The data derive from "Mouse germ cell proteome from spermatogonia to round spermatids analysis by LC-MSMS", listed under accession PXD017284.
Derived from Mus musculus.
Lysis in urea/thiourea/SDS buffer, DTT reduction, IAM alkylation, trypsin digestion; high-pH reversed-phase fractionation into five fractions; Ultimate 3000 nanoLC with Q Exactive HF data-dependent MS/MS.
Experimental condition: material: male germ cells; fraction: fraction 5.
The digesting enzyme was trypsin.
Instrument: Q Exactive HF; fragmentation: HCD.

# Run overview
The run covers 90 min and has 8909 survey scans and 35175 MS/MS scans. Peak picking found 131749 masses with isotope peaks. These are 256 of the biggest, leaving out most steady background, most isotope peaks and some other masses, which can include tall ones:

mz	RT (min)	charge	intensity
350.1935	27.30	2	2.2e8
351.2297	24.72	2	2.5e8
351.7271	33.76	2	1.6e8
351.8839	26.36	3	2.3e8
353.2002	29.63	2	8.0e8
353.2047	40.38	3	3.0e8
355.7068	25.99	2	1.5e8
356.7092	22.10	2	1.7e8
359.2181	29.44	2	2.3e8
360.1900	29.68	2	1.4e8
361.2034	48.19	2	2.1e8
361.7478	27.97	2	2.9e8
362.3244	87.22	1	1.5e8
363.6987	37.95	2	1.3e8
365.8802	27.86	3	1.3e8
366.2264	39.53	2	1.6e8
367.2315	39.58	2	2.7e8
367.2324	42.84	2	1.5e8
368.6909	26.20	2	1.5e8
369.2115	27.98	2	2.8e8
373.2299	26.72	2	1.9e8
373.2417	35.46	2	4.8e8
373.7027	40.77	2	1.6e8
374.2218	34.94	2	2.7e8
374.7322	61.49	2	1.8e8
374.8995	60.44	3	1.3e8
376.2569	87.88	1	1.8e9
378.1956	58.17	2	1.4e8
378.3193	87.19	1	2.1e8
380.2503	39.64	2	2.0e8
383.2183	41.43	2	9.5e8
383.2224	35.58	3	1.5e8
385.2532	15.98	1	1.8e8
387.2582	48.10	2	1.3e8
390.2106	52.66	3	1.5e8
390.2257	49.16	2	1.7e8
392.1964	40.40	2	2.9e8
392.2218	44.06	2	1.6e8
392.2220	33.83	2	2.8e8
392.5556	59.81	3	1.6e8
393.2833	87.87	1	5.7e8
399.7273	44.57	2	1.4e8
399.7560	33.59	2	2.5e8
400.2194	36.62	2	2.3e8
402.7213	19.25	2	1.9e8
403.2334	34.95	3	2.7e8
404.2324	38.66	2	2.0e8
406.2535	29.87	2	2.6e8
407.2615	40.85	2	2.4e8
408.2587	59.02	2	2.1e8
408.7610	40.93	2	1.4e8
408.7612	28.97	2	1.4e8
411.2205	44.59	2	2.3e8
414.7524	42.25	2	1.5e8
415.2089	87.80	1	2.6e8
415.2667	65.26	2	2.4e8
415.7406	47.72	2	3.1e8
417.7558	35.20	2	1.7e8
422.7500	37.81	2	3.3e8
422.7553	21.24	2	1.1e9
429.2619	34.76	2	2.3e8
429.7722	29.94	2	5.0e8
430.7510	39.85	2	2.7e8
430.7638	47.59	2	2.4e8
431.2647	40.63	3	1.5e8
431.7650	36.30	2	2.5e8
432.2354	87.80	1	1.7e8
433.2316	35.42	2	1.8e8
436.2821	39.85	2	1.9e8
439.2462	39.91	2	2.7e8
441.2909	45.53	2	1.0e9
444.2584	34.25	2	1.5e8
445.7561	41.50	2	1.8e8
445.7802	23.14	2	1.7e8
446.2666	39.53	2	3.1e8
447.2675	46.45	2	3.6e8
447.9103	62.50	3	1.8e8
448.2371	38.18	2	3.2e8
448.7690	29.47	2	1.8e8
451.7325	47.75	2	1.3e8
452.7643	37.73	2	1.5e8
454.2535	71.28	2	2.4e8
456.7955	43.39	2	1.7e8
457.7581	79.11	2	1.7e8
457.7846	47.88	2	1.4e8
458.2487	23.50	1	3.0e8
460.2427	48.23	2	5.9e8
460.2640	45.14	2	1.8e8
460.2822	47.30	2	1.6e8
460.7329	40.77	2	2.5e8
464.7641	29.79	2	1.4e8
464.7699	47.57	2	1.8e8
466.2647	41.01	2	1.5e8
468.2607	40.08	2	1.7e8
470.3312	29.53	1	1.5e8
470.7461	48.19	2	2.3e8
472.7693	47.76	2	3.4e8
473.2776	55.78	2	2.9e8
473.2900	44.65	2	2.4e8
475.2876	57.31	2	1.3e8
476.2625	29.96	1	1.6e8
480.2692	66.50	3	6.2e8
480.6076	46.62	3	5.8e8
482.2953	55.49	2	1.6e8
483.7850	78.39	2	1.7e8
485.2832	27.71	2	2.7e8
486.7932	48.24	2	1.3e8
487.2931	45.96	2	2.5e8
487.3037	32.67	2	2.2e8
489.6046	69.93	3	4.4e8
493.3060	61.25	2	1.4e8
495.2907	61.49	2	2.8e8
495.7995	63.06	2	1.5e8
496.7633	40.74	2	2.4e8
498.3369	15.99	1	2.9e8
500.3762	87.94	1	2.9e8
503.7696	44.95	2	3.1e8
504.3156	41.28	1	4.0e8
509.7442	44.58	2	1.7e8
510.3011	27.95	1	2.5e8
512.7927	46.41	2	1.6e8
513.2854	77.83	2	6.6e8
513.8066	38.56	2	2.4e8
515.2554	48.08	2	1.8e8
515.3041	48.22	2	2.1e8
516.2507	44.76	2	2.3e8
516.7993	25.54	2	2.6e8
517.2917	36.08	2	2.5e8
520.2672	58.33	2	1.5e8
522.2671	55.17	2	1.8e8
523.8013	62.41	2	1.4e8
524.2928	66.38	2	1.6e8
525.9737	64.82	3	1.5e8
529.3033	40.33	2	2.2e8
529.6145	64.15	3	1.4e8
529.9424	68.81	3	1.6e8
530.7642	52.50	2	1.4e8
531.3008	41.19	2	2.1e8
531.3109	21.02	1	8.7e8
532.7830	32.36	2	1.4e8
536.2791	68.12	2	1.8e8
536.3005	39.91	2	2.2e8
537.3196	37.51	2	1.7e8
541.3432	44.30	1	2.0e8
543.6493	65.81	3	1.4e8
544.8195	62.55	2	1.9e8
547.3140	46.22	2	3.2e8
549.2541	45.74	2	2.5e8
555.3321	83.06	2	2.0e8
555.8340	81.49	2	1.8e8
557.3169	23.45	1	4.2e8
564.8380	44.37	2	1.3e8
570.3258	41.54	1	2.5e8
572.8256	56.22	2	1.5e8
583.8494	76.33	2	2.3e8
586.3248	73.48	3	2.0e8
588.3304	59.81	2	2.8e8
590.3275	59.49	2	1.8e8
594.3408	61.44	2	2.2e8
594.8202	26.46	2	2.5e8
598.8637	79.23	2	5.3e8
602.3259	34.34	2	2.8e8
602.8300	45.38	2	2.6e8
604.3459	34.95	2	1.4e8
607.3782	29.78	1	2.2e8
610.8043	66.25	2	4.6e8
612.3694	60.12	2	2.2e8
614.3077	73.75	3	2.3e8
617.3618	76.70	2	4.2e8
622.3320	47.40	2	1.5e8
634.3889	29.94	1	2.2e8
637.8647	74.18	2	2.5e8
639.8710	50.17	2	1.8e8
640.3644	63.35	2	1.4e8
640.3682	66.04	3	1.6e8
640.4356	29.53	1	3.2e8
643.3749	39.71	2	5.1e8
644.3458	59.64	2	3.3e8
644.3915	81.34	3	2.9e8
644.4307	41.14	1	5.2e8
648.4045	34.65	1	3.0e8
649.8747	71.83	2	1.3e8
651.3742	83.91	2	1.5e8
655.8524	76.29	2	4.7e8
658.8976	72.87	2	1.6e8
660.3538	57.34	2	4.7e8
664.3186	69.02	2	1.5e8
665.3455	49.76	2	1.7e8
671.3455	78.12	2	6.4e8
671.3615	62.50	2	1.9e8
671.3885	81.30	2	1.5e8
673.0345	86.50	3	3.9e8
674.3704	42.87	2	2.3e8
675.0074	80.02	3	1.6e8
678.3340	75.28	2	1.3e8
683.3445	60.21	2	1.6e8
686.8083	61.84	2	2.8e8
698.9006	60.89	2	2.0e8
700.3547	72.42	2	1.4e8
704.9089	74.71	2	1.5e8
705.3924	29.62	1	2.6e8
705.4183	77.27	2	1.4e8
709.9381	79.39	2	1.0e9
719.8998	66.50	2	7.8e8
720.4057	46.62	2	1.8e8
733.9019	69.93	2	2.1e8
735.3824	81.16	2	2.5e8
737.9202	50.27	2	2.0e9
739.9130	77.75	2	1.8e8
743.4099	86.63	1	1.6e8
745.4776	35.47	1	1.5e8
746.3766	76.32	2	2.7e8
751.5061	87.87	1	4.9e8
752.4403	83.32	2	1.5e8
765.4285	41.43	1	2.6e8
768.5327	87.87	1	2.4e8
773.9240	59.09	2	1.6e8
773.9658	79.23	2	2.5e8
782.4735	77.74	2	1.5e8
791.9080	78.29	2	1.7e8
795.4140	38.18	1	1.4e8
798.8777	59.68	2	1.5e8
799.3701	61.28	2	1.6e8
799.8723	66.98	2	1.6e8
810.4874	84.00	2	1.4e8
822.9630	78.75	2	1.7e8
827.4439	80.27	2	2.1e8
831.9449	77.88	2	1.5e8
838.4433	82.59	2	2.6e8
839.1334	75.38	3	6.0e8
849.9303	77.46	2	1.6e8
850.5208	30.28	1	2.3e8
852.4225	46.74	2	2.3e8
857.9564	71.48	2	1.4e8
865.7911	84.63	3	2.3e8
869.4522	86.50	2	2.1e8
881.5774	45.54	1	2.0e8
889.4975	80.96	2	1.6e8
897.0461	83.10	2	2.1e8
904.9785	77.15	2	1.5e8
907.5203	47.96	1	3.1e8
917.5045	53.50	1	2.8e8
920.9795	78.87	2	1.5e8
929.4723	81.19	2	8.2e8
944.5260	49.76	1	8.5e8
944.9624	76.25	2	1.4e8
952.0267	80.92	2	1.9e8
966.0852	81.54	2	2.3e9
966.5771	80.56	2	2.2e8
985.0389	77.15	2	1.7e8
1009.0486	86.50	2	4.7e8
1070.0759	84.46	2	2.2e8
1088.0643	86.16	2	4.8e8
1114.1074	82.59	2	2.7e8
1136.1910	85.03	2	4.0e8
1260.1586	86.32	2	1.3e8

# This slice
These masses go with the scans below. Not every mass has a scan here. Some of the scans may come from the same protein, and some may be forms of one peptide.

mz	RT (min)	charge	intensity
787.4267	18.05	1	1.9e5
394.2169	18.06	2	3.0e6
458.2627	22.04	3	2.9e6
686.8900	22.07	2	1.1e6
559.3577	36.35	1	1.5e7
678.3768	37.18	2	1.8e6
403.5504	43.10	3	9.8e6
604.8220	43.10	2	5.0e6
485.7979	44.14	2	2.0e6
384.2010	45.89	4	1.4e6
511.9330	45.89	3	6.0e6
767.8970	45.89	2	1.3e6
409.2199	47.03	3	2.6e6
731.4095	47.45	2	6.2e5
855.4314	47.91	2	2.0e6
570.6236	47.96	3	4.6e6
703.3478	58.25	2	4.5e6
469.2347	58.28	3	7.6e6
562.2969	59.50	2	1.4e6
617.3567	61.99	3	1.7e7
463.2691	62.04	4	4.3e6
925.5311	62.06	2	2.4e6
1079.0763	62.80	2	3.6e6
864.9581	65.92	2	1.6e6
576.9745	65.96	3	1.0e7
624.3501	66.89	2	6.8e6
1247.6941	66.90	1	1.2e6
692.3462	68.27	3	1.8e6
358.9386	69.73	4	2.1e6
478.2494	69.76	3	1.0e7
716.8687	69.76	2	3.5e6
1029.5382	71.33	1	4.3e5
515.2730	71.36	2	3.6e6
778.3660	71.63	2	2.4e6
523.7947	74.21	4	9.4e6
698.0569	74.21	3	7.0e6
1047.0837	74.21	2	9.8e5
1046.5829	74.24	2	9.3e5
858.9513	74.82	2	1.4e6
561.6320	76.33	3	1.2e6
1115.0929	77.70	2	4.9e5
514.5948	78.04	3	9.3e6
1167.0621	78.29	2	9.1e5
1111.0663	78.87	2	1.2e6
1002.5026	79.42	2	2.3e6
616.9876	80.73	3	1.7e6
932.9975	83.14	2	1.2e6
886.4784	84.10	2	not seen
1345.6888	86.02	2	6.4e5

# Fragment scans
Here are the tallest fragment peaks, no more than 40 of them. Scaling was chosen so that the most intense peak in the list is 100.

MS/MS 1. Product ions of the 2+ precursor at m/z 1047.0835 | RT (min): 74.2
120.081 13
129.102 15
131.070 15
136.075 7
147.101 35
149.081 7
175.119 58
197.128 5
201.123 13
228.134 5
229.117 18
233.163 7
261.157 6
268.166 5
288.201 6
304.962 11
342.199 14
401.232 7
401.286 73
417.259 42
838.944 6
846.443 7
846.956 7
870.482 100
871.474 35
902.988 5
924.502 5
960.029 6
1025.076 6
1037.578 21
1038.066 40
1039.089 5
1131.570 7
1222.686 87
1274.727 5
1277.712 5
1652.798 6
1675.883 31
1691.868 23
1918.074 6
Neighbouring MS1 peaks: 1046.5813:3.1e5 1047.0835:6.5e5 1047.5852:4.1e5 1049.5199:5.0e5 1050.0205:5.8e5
First choice: LFRPVAADGQLHTLGDLLR isolated at M+1
Assignment confidence: probable, 90%
Labelled peaks: y1 (175.119) | y2 (288.201) | y3 (401.286) | y11 (1222.686) | y16 (1675.883) | b2 (261.157) | b3 (417.259) | b8 (870.482) | b16 (1691.868) | b16²⁺ (846.443) | b17²⁺ (902.988) | b18 (1918.074) | a2 (233.163) | precursor-H2O²⁺ (1037.578) | precursor-NH3²⁺ (1038.066) | int. PV (197.128) | int. DL-CO (201.123) | int. DL (229.117) | int. PVA (268.166) | int. DLL (342.199) | immonium F (120.081)

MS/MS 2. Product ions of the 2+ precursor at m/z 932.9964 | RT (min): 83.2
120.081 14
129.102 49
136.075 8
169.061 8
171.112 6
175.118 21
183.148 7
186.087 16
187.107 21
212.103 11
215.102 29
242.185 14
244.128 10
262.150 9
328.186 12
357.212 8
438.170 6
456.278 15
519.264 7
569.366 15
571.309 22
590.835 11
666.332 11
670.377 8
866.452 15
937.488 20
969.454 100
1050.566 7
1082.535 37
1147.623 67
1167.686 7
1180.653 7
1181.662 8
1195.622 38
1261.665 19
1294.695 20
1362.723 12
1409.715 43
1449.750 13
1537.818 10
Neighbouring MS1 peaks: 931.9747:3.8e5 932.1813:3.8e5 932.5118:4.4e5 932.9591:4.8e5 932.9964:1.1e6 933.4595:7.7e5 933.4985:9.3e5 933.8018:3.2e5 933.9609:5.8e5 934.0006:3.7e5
First choice: DVLKDVLLPWYNAYR
Assignment confidence: confident, 99%
Labelled peaks: y1 (175.118) | y7 (969.454) | y8 (1082.535) | y9 (1195.622) | y10 (1294.695) | y11 (1409.715) | y12 (1537.818) | b2 (215.102) | b3 (328.186) | b4 (456.278) | b5 (571.309) | b6 (670.377) | a2 (187.107) | int. NA (186.087) | int. LK (242.185) | int. KD (244.128) | int. LKD (357.212) | immonium Y (136.075)

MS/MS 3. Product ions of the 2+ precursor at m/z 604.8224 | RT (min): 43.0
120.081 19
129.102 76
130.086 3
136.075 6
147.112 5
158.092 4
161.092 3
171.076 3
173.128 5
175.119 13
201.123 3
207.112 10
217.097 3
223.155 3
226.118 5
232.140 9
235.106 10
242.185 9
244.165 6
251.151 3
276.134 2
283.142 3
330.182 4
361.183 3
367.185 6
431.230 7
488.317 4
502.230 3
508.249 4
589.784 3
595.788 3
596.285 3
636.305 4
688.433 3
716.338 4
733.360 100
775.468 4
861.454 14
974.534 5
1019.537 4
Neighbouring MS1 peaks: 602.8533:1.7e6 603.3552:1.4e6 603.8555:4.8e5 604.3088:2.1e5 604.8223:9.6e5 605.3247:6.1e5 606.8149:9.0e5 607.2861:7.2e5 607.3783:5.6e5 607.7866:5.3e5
First choice: FSIKPQFEGR
Assignment confidence: confident, 99%
Labelled peaks: y1 (175.119) | y2 (232.140) | y3 (361.183) | y4 (508.249) | y5 (636.305) | y6 (733.360) | y6²⁺ (367.185) | y7 (861.454) | y7²⁺ (431.230) | y8 (974.534) | b2 (235.106) | y1-NH3 (158.092) | y6-NH3 (716.338) | b2-H2O (217.097) | b3-H2O (330.182) | a2 (207.112) | int. SI-CO (173.128) | int. SI (201.123) | int. PQ (226.118) | int. IK (242.185) | int. QF (276.134) | int. PQFE (502.230) | immonium F (120.081)

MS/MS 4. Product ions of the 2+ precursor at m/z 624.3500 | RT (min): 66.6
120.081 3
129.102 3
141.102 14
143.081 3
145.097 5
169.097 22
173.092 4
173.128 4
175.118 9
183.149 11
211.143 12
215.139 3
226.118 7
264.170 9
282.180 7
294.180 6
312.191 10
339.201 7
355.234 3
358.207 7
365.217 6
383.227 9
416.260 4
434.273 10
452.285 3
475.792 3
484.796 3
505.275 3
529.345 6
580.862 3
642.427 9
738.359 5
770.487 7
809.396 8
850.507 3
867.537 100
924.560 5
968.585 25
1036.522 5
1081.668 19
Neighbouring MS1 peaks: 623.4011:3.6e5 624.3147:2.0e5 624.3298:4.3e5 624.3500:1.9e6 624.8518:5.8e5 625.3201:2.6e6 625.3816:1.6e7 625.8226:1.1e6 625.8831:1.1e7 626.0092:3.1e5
First choice: TASLSALVFPNK
Assignment confidence: probable, 90%
Labelled peaks: y3 (358.207) | y4 (505.275) | b2 (173.092) | y1-H2O (129.102) | a2 (145.097) | immonium F (120.081)

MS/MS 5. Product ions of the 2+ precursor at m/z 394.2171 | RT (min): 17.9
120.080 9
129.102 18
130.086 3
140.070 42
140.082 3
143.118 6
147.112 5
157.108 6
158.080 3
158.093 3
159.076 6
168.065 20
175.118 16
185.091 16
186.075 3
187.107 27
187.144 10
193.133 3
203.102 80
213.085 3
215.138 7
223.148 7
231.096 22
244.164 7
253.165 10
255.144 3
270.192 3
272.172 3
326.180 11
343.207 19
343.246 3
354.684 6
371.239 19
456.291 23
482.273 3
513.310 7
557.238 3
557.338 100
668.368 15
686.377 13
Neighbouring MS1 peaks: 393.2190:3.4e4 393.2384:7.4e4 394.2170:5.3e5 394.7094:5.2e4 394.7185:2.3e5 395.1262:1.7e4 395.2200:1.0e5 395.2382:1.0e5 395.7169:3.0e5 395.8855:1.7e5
First choice: TETIRPA
Assignment confidence: confident, 99%
Labelled peaks: y2 (187.107) | y3 (343.207) | y4 (456.291) | y5 (557.338) | y6 (686.377) | b2 (231.096) | y3-NH3 (326.180) | y6-H2O (668.368) | b2-H2O (213.085) | a2 (203.102) | int. TI-CO (187.144) | int. TI (215.138) | int. IR (270.192) | int. TIR (371.239)

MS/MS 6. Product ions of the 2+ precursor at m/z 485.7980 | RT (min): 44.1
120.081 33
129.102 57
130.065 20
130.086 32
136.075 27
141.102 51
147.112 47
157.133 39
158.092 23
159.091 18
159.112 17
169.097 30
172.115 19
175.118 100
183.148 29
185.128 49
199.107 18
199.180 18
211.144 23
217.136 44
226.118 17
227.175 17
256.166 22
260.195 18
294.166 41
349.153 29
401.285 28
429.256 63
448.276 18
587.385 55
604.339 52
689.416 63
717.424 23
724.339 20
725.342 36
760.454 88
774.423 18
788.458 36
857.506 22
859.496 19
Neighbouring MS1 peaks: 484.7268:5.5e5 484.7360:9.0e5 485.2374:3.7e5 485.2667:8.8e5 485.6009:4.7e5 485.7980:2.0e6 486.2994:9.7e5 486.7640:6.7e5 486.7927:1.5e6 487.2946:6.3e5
First choice: LPAGALTSIK
Assignment confidence: confident, 99%
Labelled peaks: y1 (147.112) | y2 (260.195) | y4 (448.276) | y7 (689.416) | y8 (760.454) | y9 (857.506) | y9²⁺ (429.256) | b2 (211.144) | y1-H2O (129.102) | y1-NH3 (130.086) | a2 (183.148) | int. PAG (226.118)

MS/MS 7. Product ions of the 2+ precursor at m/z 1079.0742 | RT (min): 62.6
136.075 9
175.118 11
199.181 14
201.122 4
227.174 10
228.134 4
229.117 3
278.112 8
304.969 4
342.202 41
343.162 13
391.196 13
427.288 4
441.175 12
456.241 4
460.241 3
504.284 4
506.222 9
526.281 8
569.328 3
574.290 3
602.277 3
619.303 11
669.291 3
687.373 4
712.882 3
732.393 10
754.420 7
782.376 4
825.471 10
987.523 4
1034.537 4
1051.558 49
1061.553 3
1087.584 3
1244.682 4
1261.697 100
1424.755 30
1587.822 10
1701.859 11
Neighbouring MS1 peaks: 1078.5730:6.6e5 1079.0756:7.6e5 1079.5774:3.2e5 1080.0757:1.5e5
First choice: IIDINYYPIPEAHLSNKR isolated at M+1
Assignment confidence: confident, 99%
Labelled peaks: y1 (175.118) | y4 (504.284) | y6 (754.420) | y7 (825.471) | y9 (1051.558) | y9²⁺ (526.281) | y11 (1261.697) | y12 (1424.755) | y12²⁺ (712.882) | y13 (1587.822) | y14 (1701.859) | b2 (227.174) | b3 (342.202) | b5 (569.328) | b6 (732.393) | y9-NH3 (1034.537) | y11-NH3 (1244.682) | b9-H2O (1087.584) | a2 (199.181) | int. LS (201.122) | int. IN (228.134) | int. ID (229.117) | int. NY (278.112) | int. DIN (343.162) | int. INY (391.196) | int. NYY (441.175) | int. IDIN (456.241) | int. DINY (506.222) | immonium Y (136.075)

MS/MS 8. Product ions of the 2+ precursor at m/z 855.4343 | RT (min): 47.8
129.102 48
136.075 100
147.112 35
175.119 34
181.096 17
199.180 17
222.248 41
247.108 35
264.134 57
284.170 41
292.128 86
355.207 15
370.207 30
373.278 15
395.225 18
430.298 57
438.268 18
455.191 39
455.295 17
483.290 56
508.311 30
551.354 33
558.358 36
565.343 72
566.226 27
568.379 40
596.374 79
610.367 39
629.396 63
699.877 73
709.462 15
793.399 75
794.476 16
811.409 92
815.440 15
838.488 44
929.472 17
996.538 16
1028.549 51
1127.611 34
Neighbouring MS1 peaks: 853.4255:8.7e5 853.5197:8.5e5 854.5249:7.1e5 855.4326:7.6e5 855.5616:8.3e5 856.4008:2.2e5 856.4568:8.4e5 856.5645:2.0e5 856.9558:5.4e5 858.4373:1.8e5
First choice: QYYQVVNSYPLAHK
Assignment confidence: confident, 99%
Labelled peaks: y1 (147.112) | y2 (284.170) | y3 (355.207) | y5 (565.343) | y7 (815.440) | y8 (929.472) | y9 (1028.549) | y10 (1127.611) | b2 (292.128) | b3 (455.191) | y1-H2O (129.102) | b4-NH3 (566.226) | a2 (264.134) | immonium Y (136.075)

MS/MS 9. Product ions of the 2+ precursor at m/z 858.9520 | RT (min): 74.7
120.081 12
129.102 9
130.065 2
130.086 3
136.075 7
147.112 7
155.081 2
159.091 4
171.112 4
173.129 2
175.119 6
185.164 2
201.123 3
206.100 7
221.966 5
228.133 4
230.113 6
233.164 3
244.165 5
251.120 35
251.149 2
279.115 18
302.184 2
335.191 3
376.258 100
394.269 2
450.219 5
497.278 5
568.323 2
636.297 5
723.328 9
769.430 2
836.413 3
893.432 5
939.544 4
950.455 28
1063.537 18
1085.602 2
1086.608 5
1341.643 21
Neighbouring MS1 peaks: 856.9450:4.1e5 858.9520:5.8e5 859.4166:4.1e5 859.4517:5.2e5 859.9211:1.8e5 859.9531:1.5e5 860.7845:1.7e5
First choice: unassigned

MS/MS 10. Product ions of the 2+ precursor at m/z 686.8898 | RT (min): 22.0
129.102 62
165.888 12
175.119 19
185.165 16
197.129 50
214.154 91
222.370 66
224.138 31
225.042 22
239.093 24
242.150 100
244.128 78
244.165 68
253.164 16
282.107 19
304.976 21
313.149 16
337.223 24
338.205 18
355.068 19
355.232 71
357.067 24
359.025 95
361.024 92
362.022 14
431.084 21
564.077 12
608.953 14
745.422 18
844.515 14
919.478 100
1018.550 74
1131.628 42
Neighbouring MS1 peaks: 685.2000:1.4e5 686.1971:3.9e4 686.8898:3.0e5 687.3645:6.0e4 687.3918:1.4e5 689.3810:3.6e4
First choice: QLLVSSSGTQKPK
Assignment confidence: probable, 90%
Labelled peaks: y2 (244.165) | y7 (745.422) | y9 (919.478) | y10 (1018.550) | y11 (1131.628) | b2 (242.150) | b3 (355.232) | y1-H2O (129.102) | b2-H2O (224.138) | b3-H2O (337.223) | b3-NH3 (338.205) | a2 (214.154)

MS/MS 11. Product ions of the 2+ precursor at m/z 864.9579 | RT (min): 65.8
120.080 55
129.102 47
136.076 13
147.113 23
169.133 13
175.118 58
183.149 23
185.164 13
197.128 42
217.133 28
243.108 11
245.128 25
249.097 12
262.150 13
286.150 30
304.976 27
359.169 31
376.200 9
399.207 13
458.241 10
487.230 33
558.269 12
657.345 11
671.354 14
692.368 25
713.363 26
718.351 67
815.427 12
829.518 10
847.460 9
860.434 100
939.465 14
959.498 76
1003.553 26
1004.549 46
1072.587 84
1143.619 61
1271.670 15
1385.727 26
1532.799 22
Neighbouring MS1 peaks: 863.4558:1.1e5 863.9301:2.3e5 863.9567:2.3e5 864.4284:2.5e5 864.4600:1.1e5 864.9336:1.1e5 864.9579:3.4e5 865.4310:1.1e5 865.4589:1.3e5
First choice: VPFNQALVFSNLHSR
Assignment confidence: confident, 99%
Labelled peaks: y1 (175.118) | y2 (262.150) | y3 (399.207) | y6 (713.363) | y7 (860.434) | y8 (959.498) | y9 (1072.587) | y10 (1143.619) | y11 (1271.670) | y12 (1385.727) | y13 (1532.799) | y14²⁺ (815.427) | b2 (197.128) | b4 (458.241) | b6 (657.345) | y2-NH3 (245.128) | a2 (169.133) | int. NQ (243.108) | int. PFN (359.169) | int. PFNQ (487.230) | int. PFNQA (558.269) | int. PFNQAL (671.354) | immonium F (120.080)

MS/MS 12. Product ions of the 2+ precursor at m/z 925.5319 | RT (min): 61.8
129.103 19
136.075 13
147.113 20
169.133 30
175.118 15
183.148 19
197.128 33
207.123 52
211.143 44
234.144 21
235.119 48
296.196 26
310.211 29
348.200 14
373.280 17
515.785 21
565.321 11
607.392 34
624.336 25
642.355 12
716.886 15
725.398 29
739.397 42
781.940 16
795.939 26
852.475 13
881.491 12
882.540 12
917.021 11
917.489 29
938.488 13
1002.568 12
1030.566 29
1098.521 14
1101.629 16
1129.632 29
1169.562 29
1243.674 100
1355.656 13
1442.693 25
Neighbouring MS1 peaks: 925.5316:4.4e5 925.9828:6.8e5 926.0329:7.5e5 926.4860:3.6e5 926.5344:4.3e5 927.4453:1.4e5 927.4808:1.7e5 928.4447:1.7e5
First choice: RVLSGEFQIVNPHLLK
Assignment confidence: confident, 99%
Labelled peaks: y1 (147.113) | y3 (373.280) | y5 (607.392) | b6 (642.355) | b8 (917.489) | b9 (1030.566) | b9²⁺ (515.785) | b10 (1129.632) | b10²⁺ (565.321) | b11 (1243.674) | b13²⁺ (739.397) | b14²⁺ (795.939) | b15²⁺ (852.475) | y1-H2O (129.103) | a9 (1002.568) | precursor-NH3²⁺ (917.021) | int. PH-CO (207.123) | int. PH (235.119) | int. PHL (348.200)

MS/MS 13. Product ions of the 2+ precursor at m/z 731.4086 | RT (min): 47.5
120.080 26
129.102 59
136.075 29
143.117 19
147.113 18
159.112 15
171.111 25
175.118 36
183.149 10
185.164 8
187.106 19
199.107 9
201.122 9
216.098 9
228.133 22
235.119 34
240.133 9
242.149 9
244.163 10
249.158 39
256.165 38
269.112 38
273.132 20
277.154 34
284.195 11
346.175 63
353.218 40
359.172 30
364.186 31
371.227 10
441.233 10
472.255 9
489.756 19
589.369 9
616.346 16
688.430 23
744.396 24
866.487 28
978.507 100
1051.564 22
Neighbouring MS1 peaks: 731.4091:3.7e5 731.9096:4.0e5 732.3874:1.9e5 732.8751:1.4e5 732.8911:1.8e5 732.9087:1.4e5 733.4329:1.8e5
First choice: GILSLPHQASPVSR
Assignment confidence: confident, 99%
Labelled peaks: y1 (175.118) | y6 (616.346) | y7 (744.396) | y8²⁺ (441.233) | y9 (978.507) | y9²⁺ (489.756) | b2 (171.111) | b3 (284.195) | b4 (371.227) | y7-NH3²⁺ (364.186) | b4-H2O (353.218) | a2 (143.117)

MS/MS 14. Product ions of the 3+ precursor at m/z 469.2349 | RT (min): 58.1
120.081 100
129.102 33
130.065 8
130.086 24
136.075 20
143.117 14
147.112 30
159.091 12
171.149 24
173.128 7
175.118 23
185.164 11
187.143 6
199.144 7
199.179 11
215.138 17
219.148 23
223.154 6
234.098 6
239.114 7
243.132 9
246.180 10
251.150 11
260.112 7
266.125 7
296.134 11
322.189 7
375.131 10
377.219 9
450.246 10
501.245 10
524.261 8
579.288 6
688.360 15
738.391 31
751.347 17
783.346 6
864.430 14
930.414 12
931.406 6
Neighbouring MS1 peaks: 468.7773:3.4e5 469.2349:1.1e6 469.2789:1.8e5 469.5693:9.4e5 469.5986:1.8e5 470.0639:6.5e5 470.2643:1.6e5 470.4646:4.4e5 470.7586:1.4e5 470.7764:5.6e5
First choice: VFGTHLMQDMVK
Assignment confidence: confident, 99%
Labelled peaks: y1 (147.112) | y2 (246.180) | y3 (377.219) | y6 (751.347) | y7 (864.430) | y8²⁺ (501.245) | y1-H2O (129.102) | y1-NH3 (130.086) | b5-H2O (524.261) | a2 (219.148) | int. HL-CO (223.154) | int. TH (239.114) | int. HL (251.150) | int. GTH (296.134) | int. MQD (375.131) | immonium F (120.081)

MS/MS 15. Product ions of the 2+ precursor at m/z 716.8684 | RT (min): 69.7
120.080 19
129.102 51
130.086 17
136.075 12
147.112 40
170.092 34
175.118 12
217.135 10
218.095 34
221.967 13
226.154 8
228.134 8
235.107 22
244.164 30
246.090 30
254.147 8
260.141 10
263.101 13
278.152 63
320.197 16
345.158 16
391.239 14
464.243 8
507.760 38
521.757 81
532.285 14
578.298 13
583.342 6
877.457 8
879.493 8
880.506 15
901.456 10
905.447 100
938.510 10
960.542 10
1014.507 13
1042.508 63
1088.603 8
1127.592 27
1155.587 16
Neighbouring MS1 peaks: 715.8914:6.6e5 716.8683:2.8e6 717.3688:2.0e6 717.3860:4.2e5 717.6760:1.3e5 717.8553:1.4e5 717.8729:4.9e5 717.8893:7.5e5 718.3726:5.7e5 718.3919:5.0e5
First choice: DFLRPFEHIMK
Assignment confidence: confident, 99%
Labelled peaks: y1 (147.112) | y2 (278.152) | y3 (391.239) | y7 (901.456) | b2 (263.101) | b4 (532.285) | b7 (905.447) | b8 (1042.508) | b8²⁺ (521.757) | b9 (1155.587) | b9²⁺ (578.298) | y1-H2O (129.102) | y1-NH3 (130.086) | y2-H2O (260.141) | a2 (235.107) | a7 (877.457) | a8 (1014.507) | a9 (1127.592) | immonium F (120.080)

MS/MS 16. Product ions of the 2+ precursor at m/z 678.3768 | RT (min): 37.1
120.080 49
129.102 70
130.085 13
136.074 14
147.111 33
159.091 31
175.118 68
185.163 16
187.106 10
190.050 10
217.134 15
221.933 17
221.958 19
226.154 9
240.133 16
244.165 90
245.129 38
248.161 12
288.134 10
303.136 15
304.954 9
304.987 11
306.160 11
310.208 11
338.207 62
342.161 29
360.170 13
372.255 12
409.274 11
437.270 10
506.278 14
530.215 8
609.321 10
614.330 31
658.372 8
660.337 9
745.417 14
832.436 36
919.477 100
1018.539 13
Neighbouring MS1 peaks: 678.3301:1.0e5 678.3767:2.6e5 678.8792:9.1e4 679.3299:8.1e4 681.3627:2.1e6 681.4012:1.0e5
Relative to scan 10, this peptide measures about 17.03 Da lighter. Shared peaks include scan 10's y2, y7, y9 and y10. Moved by the same mass: scan 10's b3 to 338.207.
First choice: [-17.0265]-QLLVSSSGTQKPK
Assignment confidence: confident, 99%
Labelled peaks: y1 (147.111) | y2 (244.165) | y3 (372.255) | y6 (658.372) | y7 (745.417) | y8 (832.436) | y9 (919.477) | y10 (1018.539) | b3 (338.207) | b4 (437.270) | y1-H2O (129.102) | y1-NH3 (130.085) | y2-H2O (226.154) | a3 (310.208) | a4 (409.274) | int. VS (187.106)

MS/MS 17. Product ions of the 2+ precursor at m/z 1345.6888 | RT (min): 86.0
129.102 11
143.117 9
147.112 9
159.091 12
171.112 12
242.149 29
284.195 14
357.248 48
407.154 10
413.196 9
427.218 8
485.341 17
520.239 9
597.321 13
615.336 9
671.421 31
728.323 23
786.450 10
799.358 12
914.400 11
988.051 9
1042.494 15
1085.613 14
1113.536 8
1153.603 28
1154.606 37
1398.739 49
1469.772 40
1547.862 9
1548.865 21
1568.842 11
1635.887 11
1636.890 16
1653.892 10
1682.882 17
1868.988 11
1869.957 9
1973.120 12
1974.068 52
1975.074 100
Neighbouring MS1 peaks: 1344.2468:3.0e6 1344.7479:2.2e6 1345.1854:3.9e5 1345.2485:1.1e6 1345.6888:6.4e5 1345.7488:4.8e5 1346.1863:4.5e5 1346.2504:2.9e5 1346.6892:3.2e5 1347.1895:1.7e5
First choice: GILQYDMWNVAPTDLWDWKPLK isolated at M+1
Assignment confidence: probable, 90%
Labelled peaks: y1 (147.112) | y3 (357.248) | y4 (485.341) | y5 (671.421) | y6 (786.450) | y8 (1085.613) | y11 (1398.739) | y12 (1469.772) | y13 (1568.842) | y14 (1682.882) | b2 (171.112) | b3 (284.195) | y1-H2O (129.102) | a2 (143.117) | int. QYD (407.154) | int. PTDL (427.218) | int. LQYD (520.239) | int. PTDLWD (728.323) | immonium W (159.091)

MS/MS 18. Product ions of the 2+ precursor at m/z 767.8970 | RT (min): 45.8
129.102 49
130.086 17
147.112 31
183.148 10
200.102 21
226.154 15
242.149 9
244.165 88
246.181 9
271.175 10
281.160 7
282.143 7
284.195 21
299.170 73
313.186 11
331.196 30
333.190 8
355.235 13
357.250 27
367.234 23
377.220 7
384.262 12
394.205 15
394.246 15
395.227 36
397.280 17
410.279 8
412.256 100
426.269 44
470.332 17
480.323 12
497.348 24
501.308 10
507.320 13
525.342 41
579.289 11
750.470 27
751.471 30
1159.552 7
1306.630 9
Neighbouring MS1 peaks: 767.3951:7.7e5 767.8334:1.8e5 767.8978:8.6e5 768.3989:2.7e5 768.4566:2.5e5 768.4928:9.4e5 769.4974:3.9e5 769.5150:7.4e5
First choice: KVFGTHLMQDMVK isolated at M+1
Assignment confidence: probable, 85%
Labelled peaks: y1 (147.112) | y2 (246.181) | y3 (377.220) | y10 (1159.552) | y11 (1306.630) | b10²⁺ (579.289) | y1-H2O (129.102) | y1-NH3 (130.086)

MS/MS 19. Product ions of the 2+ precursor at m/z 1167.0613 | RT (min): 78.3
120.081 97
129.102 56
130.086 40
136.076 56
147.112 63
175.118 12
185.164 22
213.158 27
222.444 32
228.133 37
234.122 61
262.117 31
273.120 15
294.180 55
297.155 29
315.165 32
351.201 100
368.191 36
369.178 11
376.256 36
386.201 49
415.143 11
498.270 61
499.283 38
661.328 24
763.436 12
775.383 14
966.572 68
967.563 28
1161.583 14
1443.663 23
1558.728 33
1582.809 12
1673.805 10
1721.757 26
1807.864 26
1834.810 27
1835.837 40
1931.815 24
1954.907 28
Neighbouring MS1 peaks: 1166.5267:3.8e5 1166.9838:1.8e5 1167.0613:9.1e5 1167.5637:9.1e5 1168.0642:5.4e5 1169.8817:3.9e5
First choice: LNSAIIYDRDFSYNYFGFK
Assignment confidence: confident, 99%
Labelled peaks: y1 (147.112) | y2 (294.180) | y3 (351.201) | y4 (498.270) | y5 (661.328) | y6 (775.383) | y11 (1443.663) | y13 (1721.757) | b2 (228.133) | b3 (315.165) | b4 (386.201) | b5 (499.283) | b10 (1161.583) | b13 (1558.728) | b15 (1835.837) | y1-H2O (129.102) | y1-NH3 (130.086) | b3-H2O (297.155) | b4-H2O (368.191) | b4-NH3 (369.178) | a15 (1807.864) | int. NSA (273.120) | immonium F (120.081) | immonium Y (136.076)

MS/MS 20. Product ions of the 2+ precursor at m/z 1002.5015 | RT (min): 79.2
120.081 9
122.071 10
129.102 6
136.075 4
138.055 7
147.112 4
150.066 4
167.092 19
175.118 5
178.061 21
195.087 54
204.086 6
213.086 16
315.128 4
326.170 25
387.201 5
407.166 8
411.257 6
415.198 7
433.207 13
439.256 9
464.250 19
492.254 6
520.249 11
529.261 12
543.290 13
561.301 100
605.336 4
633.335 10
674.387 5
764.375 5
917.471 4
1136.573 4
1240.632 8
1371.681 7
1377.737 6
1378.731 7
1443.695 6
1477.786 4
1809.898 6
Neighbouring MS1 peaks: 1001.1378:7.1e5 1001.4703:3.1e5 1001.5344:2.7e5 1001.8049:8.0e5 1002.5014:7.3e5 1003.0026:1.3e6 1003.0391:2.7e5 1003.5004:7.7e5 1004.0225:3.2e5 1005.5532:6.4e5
First choice: GHPDLIMGFNTFLPPGYK
Assignment confidence: confident, 99%
Labelled peaks: y1 (147.112) | y4 (464.250) | y5 (561.301) | y6 (674.387) | y11 (1240.632) | y12 (1371.681) | b2 (195.087) | b4 (407.166) | b5 (520.249) | b6 (633.335) | b7 (764.375) | b13 (1443.695) | y1-H2O (129.102) | a2 (167.092) | a5 (492.254) | a6 (605.336) | int. PD (213.086) | int. PDL (326.170) | int. PPGY (415.198) | int. PDLI (439.256) | immonium F (120.081) | immonium Y (136.075)

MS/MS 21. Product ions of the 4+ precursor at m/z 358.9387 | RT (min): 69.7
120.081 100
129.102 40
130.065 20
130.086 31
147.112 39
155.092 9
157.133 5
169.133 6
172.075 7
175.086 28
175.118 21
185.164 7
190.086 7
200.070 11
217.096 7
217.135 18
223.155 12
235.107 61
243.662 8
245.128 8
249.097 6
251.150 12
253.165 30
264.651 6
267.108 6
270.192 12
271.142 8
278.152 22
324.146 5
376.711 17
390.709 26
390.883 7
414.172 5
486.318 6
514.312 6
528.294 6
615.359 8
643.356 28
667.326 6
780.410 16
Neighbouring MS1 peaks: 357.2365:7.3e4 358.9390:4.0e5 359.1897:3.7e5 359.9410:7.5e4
First choice: DFLRPFEHIMK
Assignment confidence: probable, 90%
Labelled peaks: y1 (147.112) | y2 (278.152) | y4 (528.294) | y4²⁺ (264.651) | y9³⁺ (390.883) | y1-H2O (129.102) | y1-NH3 (130.086) | a2 (235.107) | int. FLRP (514.312) | immonium F (120.081)

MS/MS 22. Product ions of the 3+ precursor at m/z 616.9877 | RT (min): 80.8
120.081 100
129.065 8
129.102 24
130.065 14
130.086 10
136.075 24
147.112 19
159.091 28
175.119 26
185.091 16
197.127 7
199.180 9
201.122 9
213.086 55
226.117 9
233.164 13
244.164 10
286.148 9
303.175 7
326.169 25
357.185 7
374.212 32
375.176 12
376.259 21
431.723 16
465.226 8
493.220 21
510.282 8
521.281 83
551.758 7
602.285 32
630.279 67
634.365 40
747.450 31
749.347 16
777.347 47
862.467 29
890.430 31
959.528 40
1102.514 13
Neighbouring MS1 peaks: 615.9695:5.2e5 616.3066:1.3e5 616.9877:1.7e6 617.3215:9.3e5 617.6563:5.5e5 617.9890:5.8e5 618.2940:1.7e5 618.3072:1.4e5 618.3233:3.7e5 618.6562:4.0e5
First choice: [-17.0265]-QIMHHFIPDLLFAQR
Assignment confidence: confident, 99%
Labelled peaks: y1 (175.119) | y2 (303.175) | y3 (374.212) | y4 (521.281) | y5 (634.365) | y6 (747.450) | y7 (862.467) | y8 (959.528) | b4 (493.220) | b5 (630.279) | b6 (777.347) | b7 (890.430) | b9 (1102.514) | b9²⁺ (551.758) | y2-NH3 (286.148) | y3-NH3 (357.185) | a2 (197.127) | a4 (465.226) | a5 (602.285) | a6 (749.347) | int. PD-CO (185.091) | int. PD (213.086) | int. IPD (326.169) | immonium F (120.081)

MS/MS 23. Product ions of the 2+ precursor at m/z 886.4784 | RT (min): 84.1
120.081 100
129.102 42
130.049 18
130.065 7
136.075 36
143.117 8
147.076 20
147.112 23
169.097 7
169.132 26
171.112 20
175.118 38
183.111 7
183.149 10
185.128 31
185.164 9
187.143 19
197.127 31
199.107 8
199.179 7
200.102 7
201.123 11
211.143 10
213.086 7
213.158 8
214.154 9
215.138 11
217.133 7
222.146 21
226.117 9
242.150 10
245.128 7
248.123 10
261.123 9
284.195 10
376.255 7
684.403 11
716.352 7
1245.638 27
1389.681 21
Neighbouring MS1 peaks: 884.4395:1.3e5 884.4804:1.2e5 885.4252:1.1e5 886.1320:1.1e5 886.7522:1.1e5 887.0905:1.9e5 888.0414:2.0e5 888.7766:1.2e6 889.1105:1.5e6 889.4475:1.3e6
First choice: LAVVGSPFWMAPEVLR
Assignment confidence: probable, 90%
Labelled peaks: y1 (175.118) | y6 (684.403) | y10 (1245.638) | y12 (1389.681) | b2 (185.128) | b3 (284.195) | immonium F (120.081)

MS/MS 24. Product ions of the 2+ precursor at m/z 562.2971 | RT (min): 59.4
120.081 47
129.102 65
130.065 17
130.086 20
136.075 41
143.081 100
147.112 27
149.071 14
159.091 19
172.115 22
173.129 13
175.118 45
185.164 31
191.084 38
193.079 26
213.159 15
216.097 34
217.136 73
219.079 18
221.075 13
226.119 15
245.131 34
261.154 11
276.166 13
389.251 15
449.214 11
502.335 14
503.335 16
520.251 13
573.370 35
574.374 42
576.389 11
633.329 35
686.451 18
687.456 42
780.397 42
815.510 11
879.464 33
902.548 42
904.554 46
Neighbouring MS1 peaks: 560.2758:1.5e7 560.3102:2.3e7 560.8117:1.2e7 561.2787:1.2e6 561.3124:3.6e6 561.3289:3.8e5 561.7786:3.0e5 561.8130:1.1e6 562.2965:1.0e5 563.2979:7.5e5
First choice: MIVFGGSLGSR
Assignment confidence: probable, 90%
Labelled peaks: y1 (175.118) | y7 (633.329) | y8 (780.397) | y9 (879.464) | b2 (245.131) | a2 (217.136) | immonium F (120.081)

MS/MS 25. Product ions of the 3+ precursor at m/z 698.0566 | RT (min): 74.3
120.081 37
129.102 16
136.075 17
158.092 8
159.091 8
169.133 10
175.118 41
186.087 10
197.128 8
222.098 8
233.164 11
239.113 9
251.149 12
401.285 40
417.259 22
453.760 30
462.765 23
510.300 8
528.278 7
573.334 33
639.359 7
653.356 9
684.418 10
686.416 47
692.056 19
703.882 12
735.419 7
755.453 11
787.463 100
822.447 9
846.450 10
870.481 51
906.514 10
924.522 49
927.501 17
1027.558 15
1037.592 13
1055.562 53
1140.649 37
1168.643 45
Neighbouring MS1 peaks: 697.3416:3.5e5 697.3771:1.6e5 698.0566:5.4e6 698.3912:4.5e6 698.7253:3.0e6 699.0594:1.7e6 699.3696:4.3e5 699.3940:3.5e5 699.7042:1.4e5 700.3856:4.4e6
First choice: LFRPVAADGQLHTLGDLLR
Assignment confidence: confident, 99%
Labelled peaks: y1 (175.118) | y3 (401.285) | y5 (573.334) | y6 (686.416) | y7 (787.463) | y8 (924.522) | y8²⁺ (462.765) | b3 (417.259) | b6 (684.418) | b7 (755.453) | b8 (870.481) | b9 (927.501) | b10 (1055.562) | b11 (1168.643) | b12²⁺ (653.356) | b13²⁺ (703.882) | b16²⁺ (846.450) | y1-NH3 (158.092) | y8-H2O (906.514) | y8-H2O²⁺ (453.760) | y9-H2O²⁺ (510.300) | a2 (233.164) | a10 (1027.558) | a11 (1140.649) | precursor-H2O³⁺ (692.056) | int. PV-CO (169.133) | int. GQ (186.087) | int. PV (197.128) | int. HT (239.113) | int. LH (251.149) | immonium F (120.081)

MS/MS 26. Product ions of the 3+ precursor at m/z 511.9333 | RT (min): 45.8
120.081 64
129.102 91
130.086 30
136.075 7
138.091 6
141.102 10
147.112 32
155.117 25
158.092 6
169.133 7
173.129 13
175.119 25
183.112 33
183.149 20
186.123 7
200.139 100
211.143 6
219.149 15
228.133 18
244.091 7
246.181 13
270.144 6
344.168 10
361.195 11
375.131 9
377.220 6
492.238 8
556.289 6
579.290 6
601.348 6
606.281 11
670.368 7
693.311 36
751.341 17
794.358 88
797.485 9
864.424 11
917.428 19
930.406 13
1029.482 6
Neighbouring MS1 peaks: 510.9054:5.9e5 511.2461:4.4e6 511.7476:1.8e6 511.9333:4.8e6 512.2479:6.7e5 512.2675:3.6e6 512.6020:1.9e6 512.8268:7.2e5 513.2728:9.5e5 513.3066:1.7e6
Compared with scan 14, the neutral mass is about 128.10 Da heavier. Shared peaks include that scan's y1, y2, y3, y6 and y7.
First choice: KVFGTHLMQDMVK
Assignment confidence: probable, 90%
Labelled peaks: y1 (147.112) | y2 (246.181) | y3 (377.220) | y6 (751.341) | y7 (864.424) | b6 (670.368) | b10²⁺ (579.290) | y1-H2O (129.102) | y1-NH3 (130.086) | y8-H2O²⁺ (492.238) | b2-NH3 (211.143) | int. MQD (375.131) | immonium F (120.081)

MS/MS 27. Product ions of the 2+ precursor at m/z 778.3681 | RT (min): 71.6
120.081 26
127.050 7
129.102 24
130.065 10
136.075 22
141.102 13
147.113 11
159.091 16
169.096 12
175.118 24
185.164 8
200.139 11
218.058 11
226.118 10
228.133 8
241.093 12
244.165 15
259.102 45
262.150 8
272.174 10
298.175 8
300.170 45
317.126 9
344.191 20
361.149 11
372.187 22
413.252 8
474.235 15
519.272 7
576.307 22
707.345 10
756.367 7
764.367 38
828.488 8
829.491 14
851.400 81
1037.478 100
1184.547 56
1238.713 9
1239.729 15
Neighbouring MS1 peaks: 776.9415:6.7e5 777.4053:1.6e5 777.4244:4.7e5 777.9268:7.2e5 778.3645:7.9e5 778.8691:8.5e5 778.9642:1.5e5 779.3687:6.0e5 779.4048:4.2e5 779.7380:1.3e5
First choice: GSNLFWSGMGGSISR
Assignment confidence: confident, 99%
Labelled peaks: y1 (175.118) | y2 (262.150) | y6 (576.307) | y7 (707.345) | y8 (764.367) | y9 (851.400) | y10 (1037.478) | y11 (1184.547) | b3 (259.102) | b4 (372.187) | b2-H2O (127.050) | b3-H2O (241.093) | a4 (344.191) | int. NL-CO (200.139) | int. NL (228.133) | immonium F (120.081) | immonium W (159.091)

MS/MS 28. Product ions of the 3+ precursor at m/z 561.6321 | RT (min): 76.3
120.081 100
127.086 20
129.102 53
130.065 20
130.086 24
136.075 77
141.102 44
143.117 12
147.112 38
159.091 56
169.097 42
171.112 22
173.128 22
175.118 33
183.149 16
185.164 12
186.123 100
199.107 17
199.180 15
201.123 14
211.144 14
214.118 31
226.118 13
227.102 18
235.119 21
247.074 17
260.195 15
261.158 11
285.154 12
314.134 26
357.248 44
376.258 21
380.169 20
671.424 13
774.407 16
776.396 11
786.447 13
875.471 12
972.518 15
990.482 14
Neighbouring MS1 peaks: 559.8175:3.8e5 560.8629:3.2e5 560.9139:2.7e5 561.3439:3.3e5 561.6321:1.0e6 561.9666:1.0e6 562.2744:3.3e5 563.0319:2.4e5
First choice: NVAPTDLWDWKPLK
Assignment confidence: confident, 99%
Labelled peaks: y1 (147.112) | y2 (260.195) | y3 (357.248) | y5 (671.424) | y6 (786.447) | y7 (972.518) | b2 (214.118) | b3 (285.154) | y1-H2O (129.102) | y1-NH3 (130.086) | a2 (186.123) | int. PTD (314.134) | immonium W (159.091)

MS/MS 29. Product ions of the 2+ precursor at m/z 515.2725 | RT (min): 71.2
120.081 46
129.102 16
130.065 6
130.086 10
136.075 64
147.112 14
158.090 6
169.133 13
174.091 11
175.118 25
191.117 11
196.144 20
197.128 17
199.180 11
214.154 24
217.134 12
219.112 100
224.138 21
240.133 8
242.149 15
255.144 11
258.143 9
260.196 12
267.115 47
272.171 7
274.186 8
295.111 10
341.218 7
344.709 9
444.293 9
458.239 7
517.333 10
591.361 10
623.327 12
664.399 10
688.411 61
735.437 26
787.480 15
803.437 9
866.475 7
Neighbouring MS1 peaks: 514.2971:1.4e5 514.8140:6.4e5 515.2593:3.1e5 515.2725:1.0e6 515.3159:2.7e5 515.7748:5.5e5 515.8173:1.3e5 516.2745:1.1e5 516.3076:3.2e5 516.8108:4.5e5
First choice: YMAFGSLLK
Assignment confidence: confident, 99%
Labelled peaks: y1 (147.112) | y2 (260.196) | y5 (517.333) | y6 (664.399) | y7 (735.437) | y8 (866.475) | b2 (295.111) | y1-H2O (129.102) | y1-NH3 (130.086) | a2 (267.115) | int. GSL-H2O (240.133) | int. GSL (258.143) | immonium F (120.081) | immonium Y (136.075)

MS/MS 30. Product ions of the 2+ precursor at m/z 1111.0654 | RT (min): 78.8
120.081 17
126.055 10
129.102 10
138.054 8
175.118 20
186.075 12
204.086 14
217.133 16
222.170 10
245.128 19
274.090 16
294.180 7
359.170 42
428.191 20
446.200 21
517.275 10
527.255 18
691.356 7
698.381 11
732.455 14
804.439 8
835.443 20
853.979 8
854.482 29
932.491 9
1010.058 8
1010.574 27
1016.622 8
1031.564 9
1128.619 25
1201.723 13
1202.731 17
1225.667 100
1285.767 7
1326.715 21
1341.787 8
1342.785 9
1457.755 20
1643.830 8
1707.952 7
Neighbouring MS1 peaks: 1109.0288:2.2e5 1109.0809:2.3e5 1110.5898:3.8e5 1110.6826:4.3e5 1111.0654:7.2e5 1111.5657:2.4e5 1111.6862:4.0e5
First choice: FAPFNSVMTPPPVHYLQFK isolated at M+1
Assignment confidence: confident, 99%
Labelled peaks: y2 (294.180) | y5 (698.381) | y6 (835.443) | y8 (1031.564) | y9 (1128.619) | y10 (1225.667) | y11 (1326.715) | y12 (1457.755) | y1-H2O (129.102) | int. PFN (359.170) | int. PFNS (446.200) | int. PPPVHY (691.356) | immonium F (120.081)

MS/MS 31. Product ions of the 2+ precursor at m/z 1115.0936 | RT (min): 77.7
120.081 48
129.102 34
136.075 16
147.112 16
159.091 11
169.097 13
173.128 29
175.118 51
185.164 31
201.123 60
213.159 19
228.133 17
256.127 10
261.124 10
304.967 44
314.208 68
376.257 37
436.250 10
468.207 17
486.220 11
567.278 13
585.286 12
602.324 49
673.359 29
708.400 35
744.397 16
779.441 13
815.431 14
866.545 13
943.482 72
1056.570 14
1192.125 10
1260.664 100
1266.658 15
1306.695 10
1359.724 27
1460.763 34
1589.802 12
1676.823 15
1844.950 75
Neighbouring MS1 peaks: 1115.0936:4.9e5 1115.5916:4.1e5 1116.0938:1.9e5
First choice: SLLAPASETVFGLGAAAAPTSAAR
Assignment confidence: confident, 99%
Labelled peaks: y1 (175.118) | y6 (602.324) | y7 (673.359) | y8 (744.397) | y9 (815.431) | y11 (943.482) | y12 (1056.570) | y14 (1260.664) | y15 (1359.724) | y16 (1460.763) | y17 (1589.802) | y20 (1844.950) | b2 (201.123) | b3 (314.208) | a2 (173.128) | int. AP (169.097) | int. GLG (228.133) | int. PAS (256.127) | int. PASET (486.220) | int. PASETV (585.286) | immonium F (120.081)

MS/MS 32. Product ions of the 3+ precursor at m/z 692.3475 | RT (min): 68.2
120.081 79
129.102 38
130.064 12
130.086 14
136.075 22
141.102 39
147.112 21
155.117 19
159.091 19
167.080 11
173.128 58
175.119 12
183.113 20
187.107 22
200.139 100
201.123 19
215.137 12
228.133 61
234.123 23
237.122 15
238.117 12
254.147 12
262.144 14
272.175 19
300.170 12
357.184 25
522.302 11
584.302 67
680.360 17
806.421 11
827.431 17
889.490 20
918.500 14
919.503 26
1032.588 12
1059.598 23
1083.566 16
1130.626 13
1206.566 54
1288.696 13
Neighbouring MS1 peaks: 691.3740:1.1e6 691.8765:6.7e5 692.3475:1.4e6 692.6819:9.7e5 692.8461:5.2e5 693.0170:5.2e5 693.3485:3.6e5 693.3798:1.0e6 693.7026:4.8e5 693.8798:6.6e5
First choice: NIELATVQPGQNFHMFTK
Assignment confidence: possible, 60%
Labelled peaks: y1 (147.112) | y10 (1206.566) | b2 (228.133) | b3 (357.184) | y1-H2O (129.102) | y1-NH3 (130.086) | a2 (200.139) | immonium F (120.081)

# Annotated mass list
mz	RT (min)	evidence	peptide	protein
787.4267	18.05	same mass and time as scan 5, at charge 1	TETIRPA	Cpt2
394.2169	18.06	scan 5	TETIRPA	Cpt2
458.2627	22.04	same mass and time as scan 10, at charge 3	QLLVSSSGTQKPK	Nol8
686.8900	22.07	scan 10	QLLVSSSGTQKPK	Nol8
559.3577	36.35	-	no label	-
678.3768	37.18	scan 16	[-17.0265]-QLLVSSSGTQKPK	Nol8
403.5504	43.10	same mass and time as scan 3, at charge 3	FSIKPQFEGR	Nol8
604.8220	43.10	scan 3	FSIKPQFEGR	Nol8
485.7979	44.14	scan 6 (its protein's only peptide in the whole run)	LPAGALTSIK	Pnpla7 (rests on one peptide)
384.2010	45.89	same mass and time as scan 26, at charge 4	KVFGTHLMQDMVK	Naa35
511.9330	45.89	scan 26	KVFGTHLMQDMVK	Naa35
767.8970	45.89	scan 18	KVFGTHLMQDMVK isolated at M+1	Naa35
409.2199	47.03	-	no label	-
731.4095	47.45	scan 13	GILSLPHQASPVSR	Pias1
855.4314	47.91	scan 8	QYYQVVNSYPLAHK	Ddx20
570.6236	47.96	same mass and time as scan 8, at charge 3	QYYQVVNSYPLAHK	Ddx20
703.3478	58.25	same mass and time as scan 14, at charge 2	VFGTHLMQDMVK	Naa35
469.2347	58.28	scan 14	VFGTHLMQDMVK	Naa35
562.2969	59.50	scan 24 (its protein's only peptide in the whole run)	MIVFGGSLGSR	Fbxo42 (rests on one peptide)
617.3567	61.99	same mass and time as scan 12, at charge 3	RVLSGEFQIVNPHLLK	Rrm1
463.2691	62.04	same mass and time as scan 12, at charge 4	RVLSGEFQIVNPHLLK	Rrm1
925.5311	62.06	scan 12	RVLSGEFQIVNPHLLK	Rrm1
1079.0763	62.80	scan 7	IIDINYYPIPEAHLSNKR isolated at M+1	Rrm1
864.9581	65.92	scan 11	VPFNQALVFSNLHSR	Ddx20
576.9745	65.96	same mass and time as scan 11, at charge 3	VPFNQALVFSNLHSR	Ddx20
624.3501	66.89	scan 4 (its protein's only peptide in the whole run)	TASLSALVFPNK	Hormad1 (rests on one peptide)
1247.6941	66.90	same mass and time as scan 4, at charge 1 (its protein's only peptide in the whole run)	TASLSALVFPNK	Hormad1 (rests on one peptide)
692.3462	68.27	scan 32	NIELATVQPGQNFHMFTK (uncertain)	Psma5, if the peptide is right
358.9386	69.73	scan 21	DFLRPFEHIMK	Arfgef2 (or a close relative)
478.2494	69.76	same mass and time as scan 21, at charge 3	DFLRPFEHIMK	Arfgef2 (or a close relative)
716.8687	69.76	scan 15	DFLRPFEHIMK	Arfgef2 (or a close relative)
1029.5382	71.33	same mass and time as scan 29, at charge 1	YMAFGSLLK	Ogdh
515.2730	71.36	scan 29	YMAFGSLLK	Ogdh
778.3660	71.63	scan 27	GSNLFWSGMGGSISR	Nol8
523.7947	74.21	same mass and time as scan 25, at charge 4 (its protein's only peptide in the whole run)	LFRPVAADGQLHTLGDLLR	Atg5 (rests on one peptide)
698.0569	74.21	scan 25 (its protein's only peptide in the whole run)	LFRPVAADGQLHTLGDLLR	Atg5 (rests on one peptide)
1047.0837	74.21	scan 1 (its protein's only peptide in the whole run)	LFRPVAADGQLHTLGDLLR isolated at M+1	Atg5 (rests on one peptide)
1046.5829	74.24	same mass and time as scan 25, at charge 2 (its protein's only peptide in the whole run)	LFRPVAADGQLHTLGDLLR	Atg5 (rests on one peptide)
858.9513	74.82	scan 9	no label	-
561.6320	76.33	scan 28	NVAPTDLWDWKPLK	Rrm1
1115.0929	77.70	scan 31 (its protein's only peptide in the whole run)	SLLAPASETVFGLGAAAAPTSAAR	Eif2ak3 (rests on one peptide)
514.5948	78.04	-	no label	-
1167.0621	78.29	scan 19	LNSAIIYDRDFSYNYFGFK	Rrm1
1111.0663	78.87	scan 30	FAPFNSVMTPPPVHYLQFK isolated at M+1	Naa35
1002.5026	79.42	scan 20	GHPDLIMGFNTFLPPGYK	Sin3a
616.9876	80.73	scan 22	[-17.0265]-QIMHHFIPDLLFAQR	Sin3a
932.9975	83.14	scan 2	DVLKDVLLPWYNAYR	Iars1
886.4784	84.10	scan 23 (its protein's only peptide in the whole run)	LAVVGSPFWMAPEVLR	Tesk2 (rests on one peptide)
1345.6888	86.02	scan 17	GILQYDMWNVAPTDLWDWKPLK isolated at M+1	Rrm1

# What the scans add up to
- Scans 3, 10, 16 and 27: 3 peptides of Nucleolar protein 8 (Nol8, Q3UHX0). These scans cover residues 269-281, 834-843 and 1105-1119 of its 1147 residues.
- Scans 7, 12, 17, 19 and 28: 5 peptides of Ribonucleoside-diphosphate reductase large subunit (Rrm1, P07742). These scans cover residues 131-149, 480-497, 564-585 and 628-643 of its 792 residues.
- Scans 8 and 11: 2 peptides of Probable ATP-dependent RNA helicase DDX20 (Ddx20, Q9JJY4). These scans cover residues 279-292 and 308-322 of its 825 residues.
- Scans 14, 18, 26 and 30: 3 peptides of N-alpha-acetyltransferase 35, NatC auxiliary subunit (Naa35, Q6PHQ8). These scans cover residues 381-393 and 620-638 of its 725 residues.
- Scans 20 and 22: 2 peptides of Paired amphipathic helix protein Sin3a (Sin3a, Q60520). These scans cover residues 174-191 and 815-829 of its 1274 residues.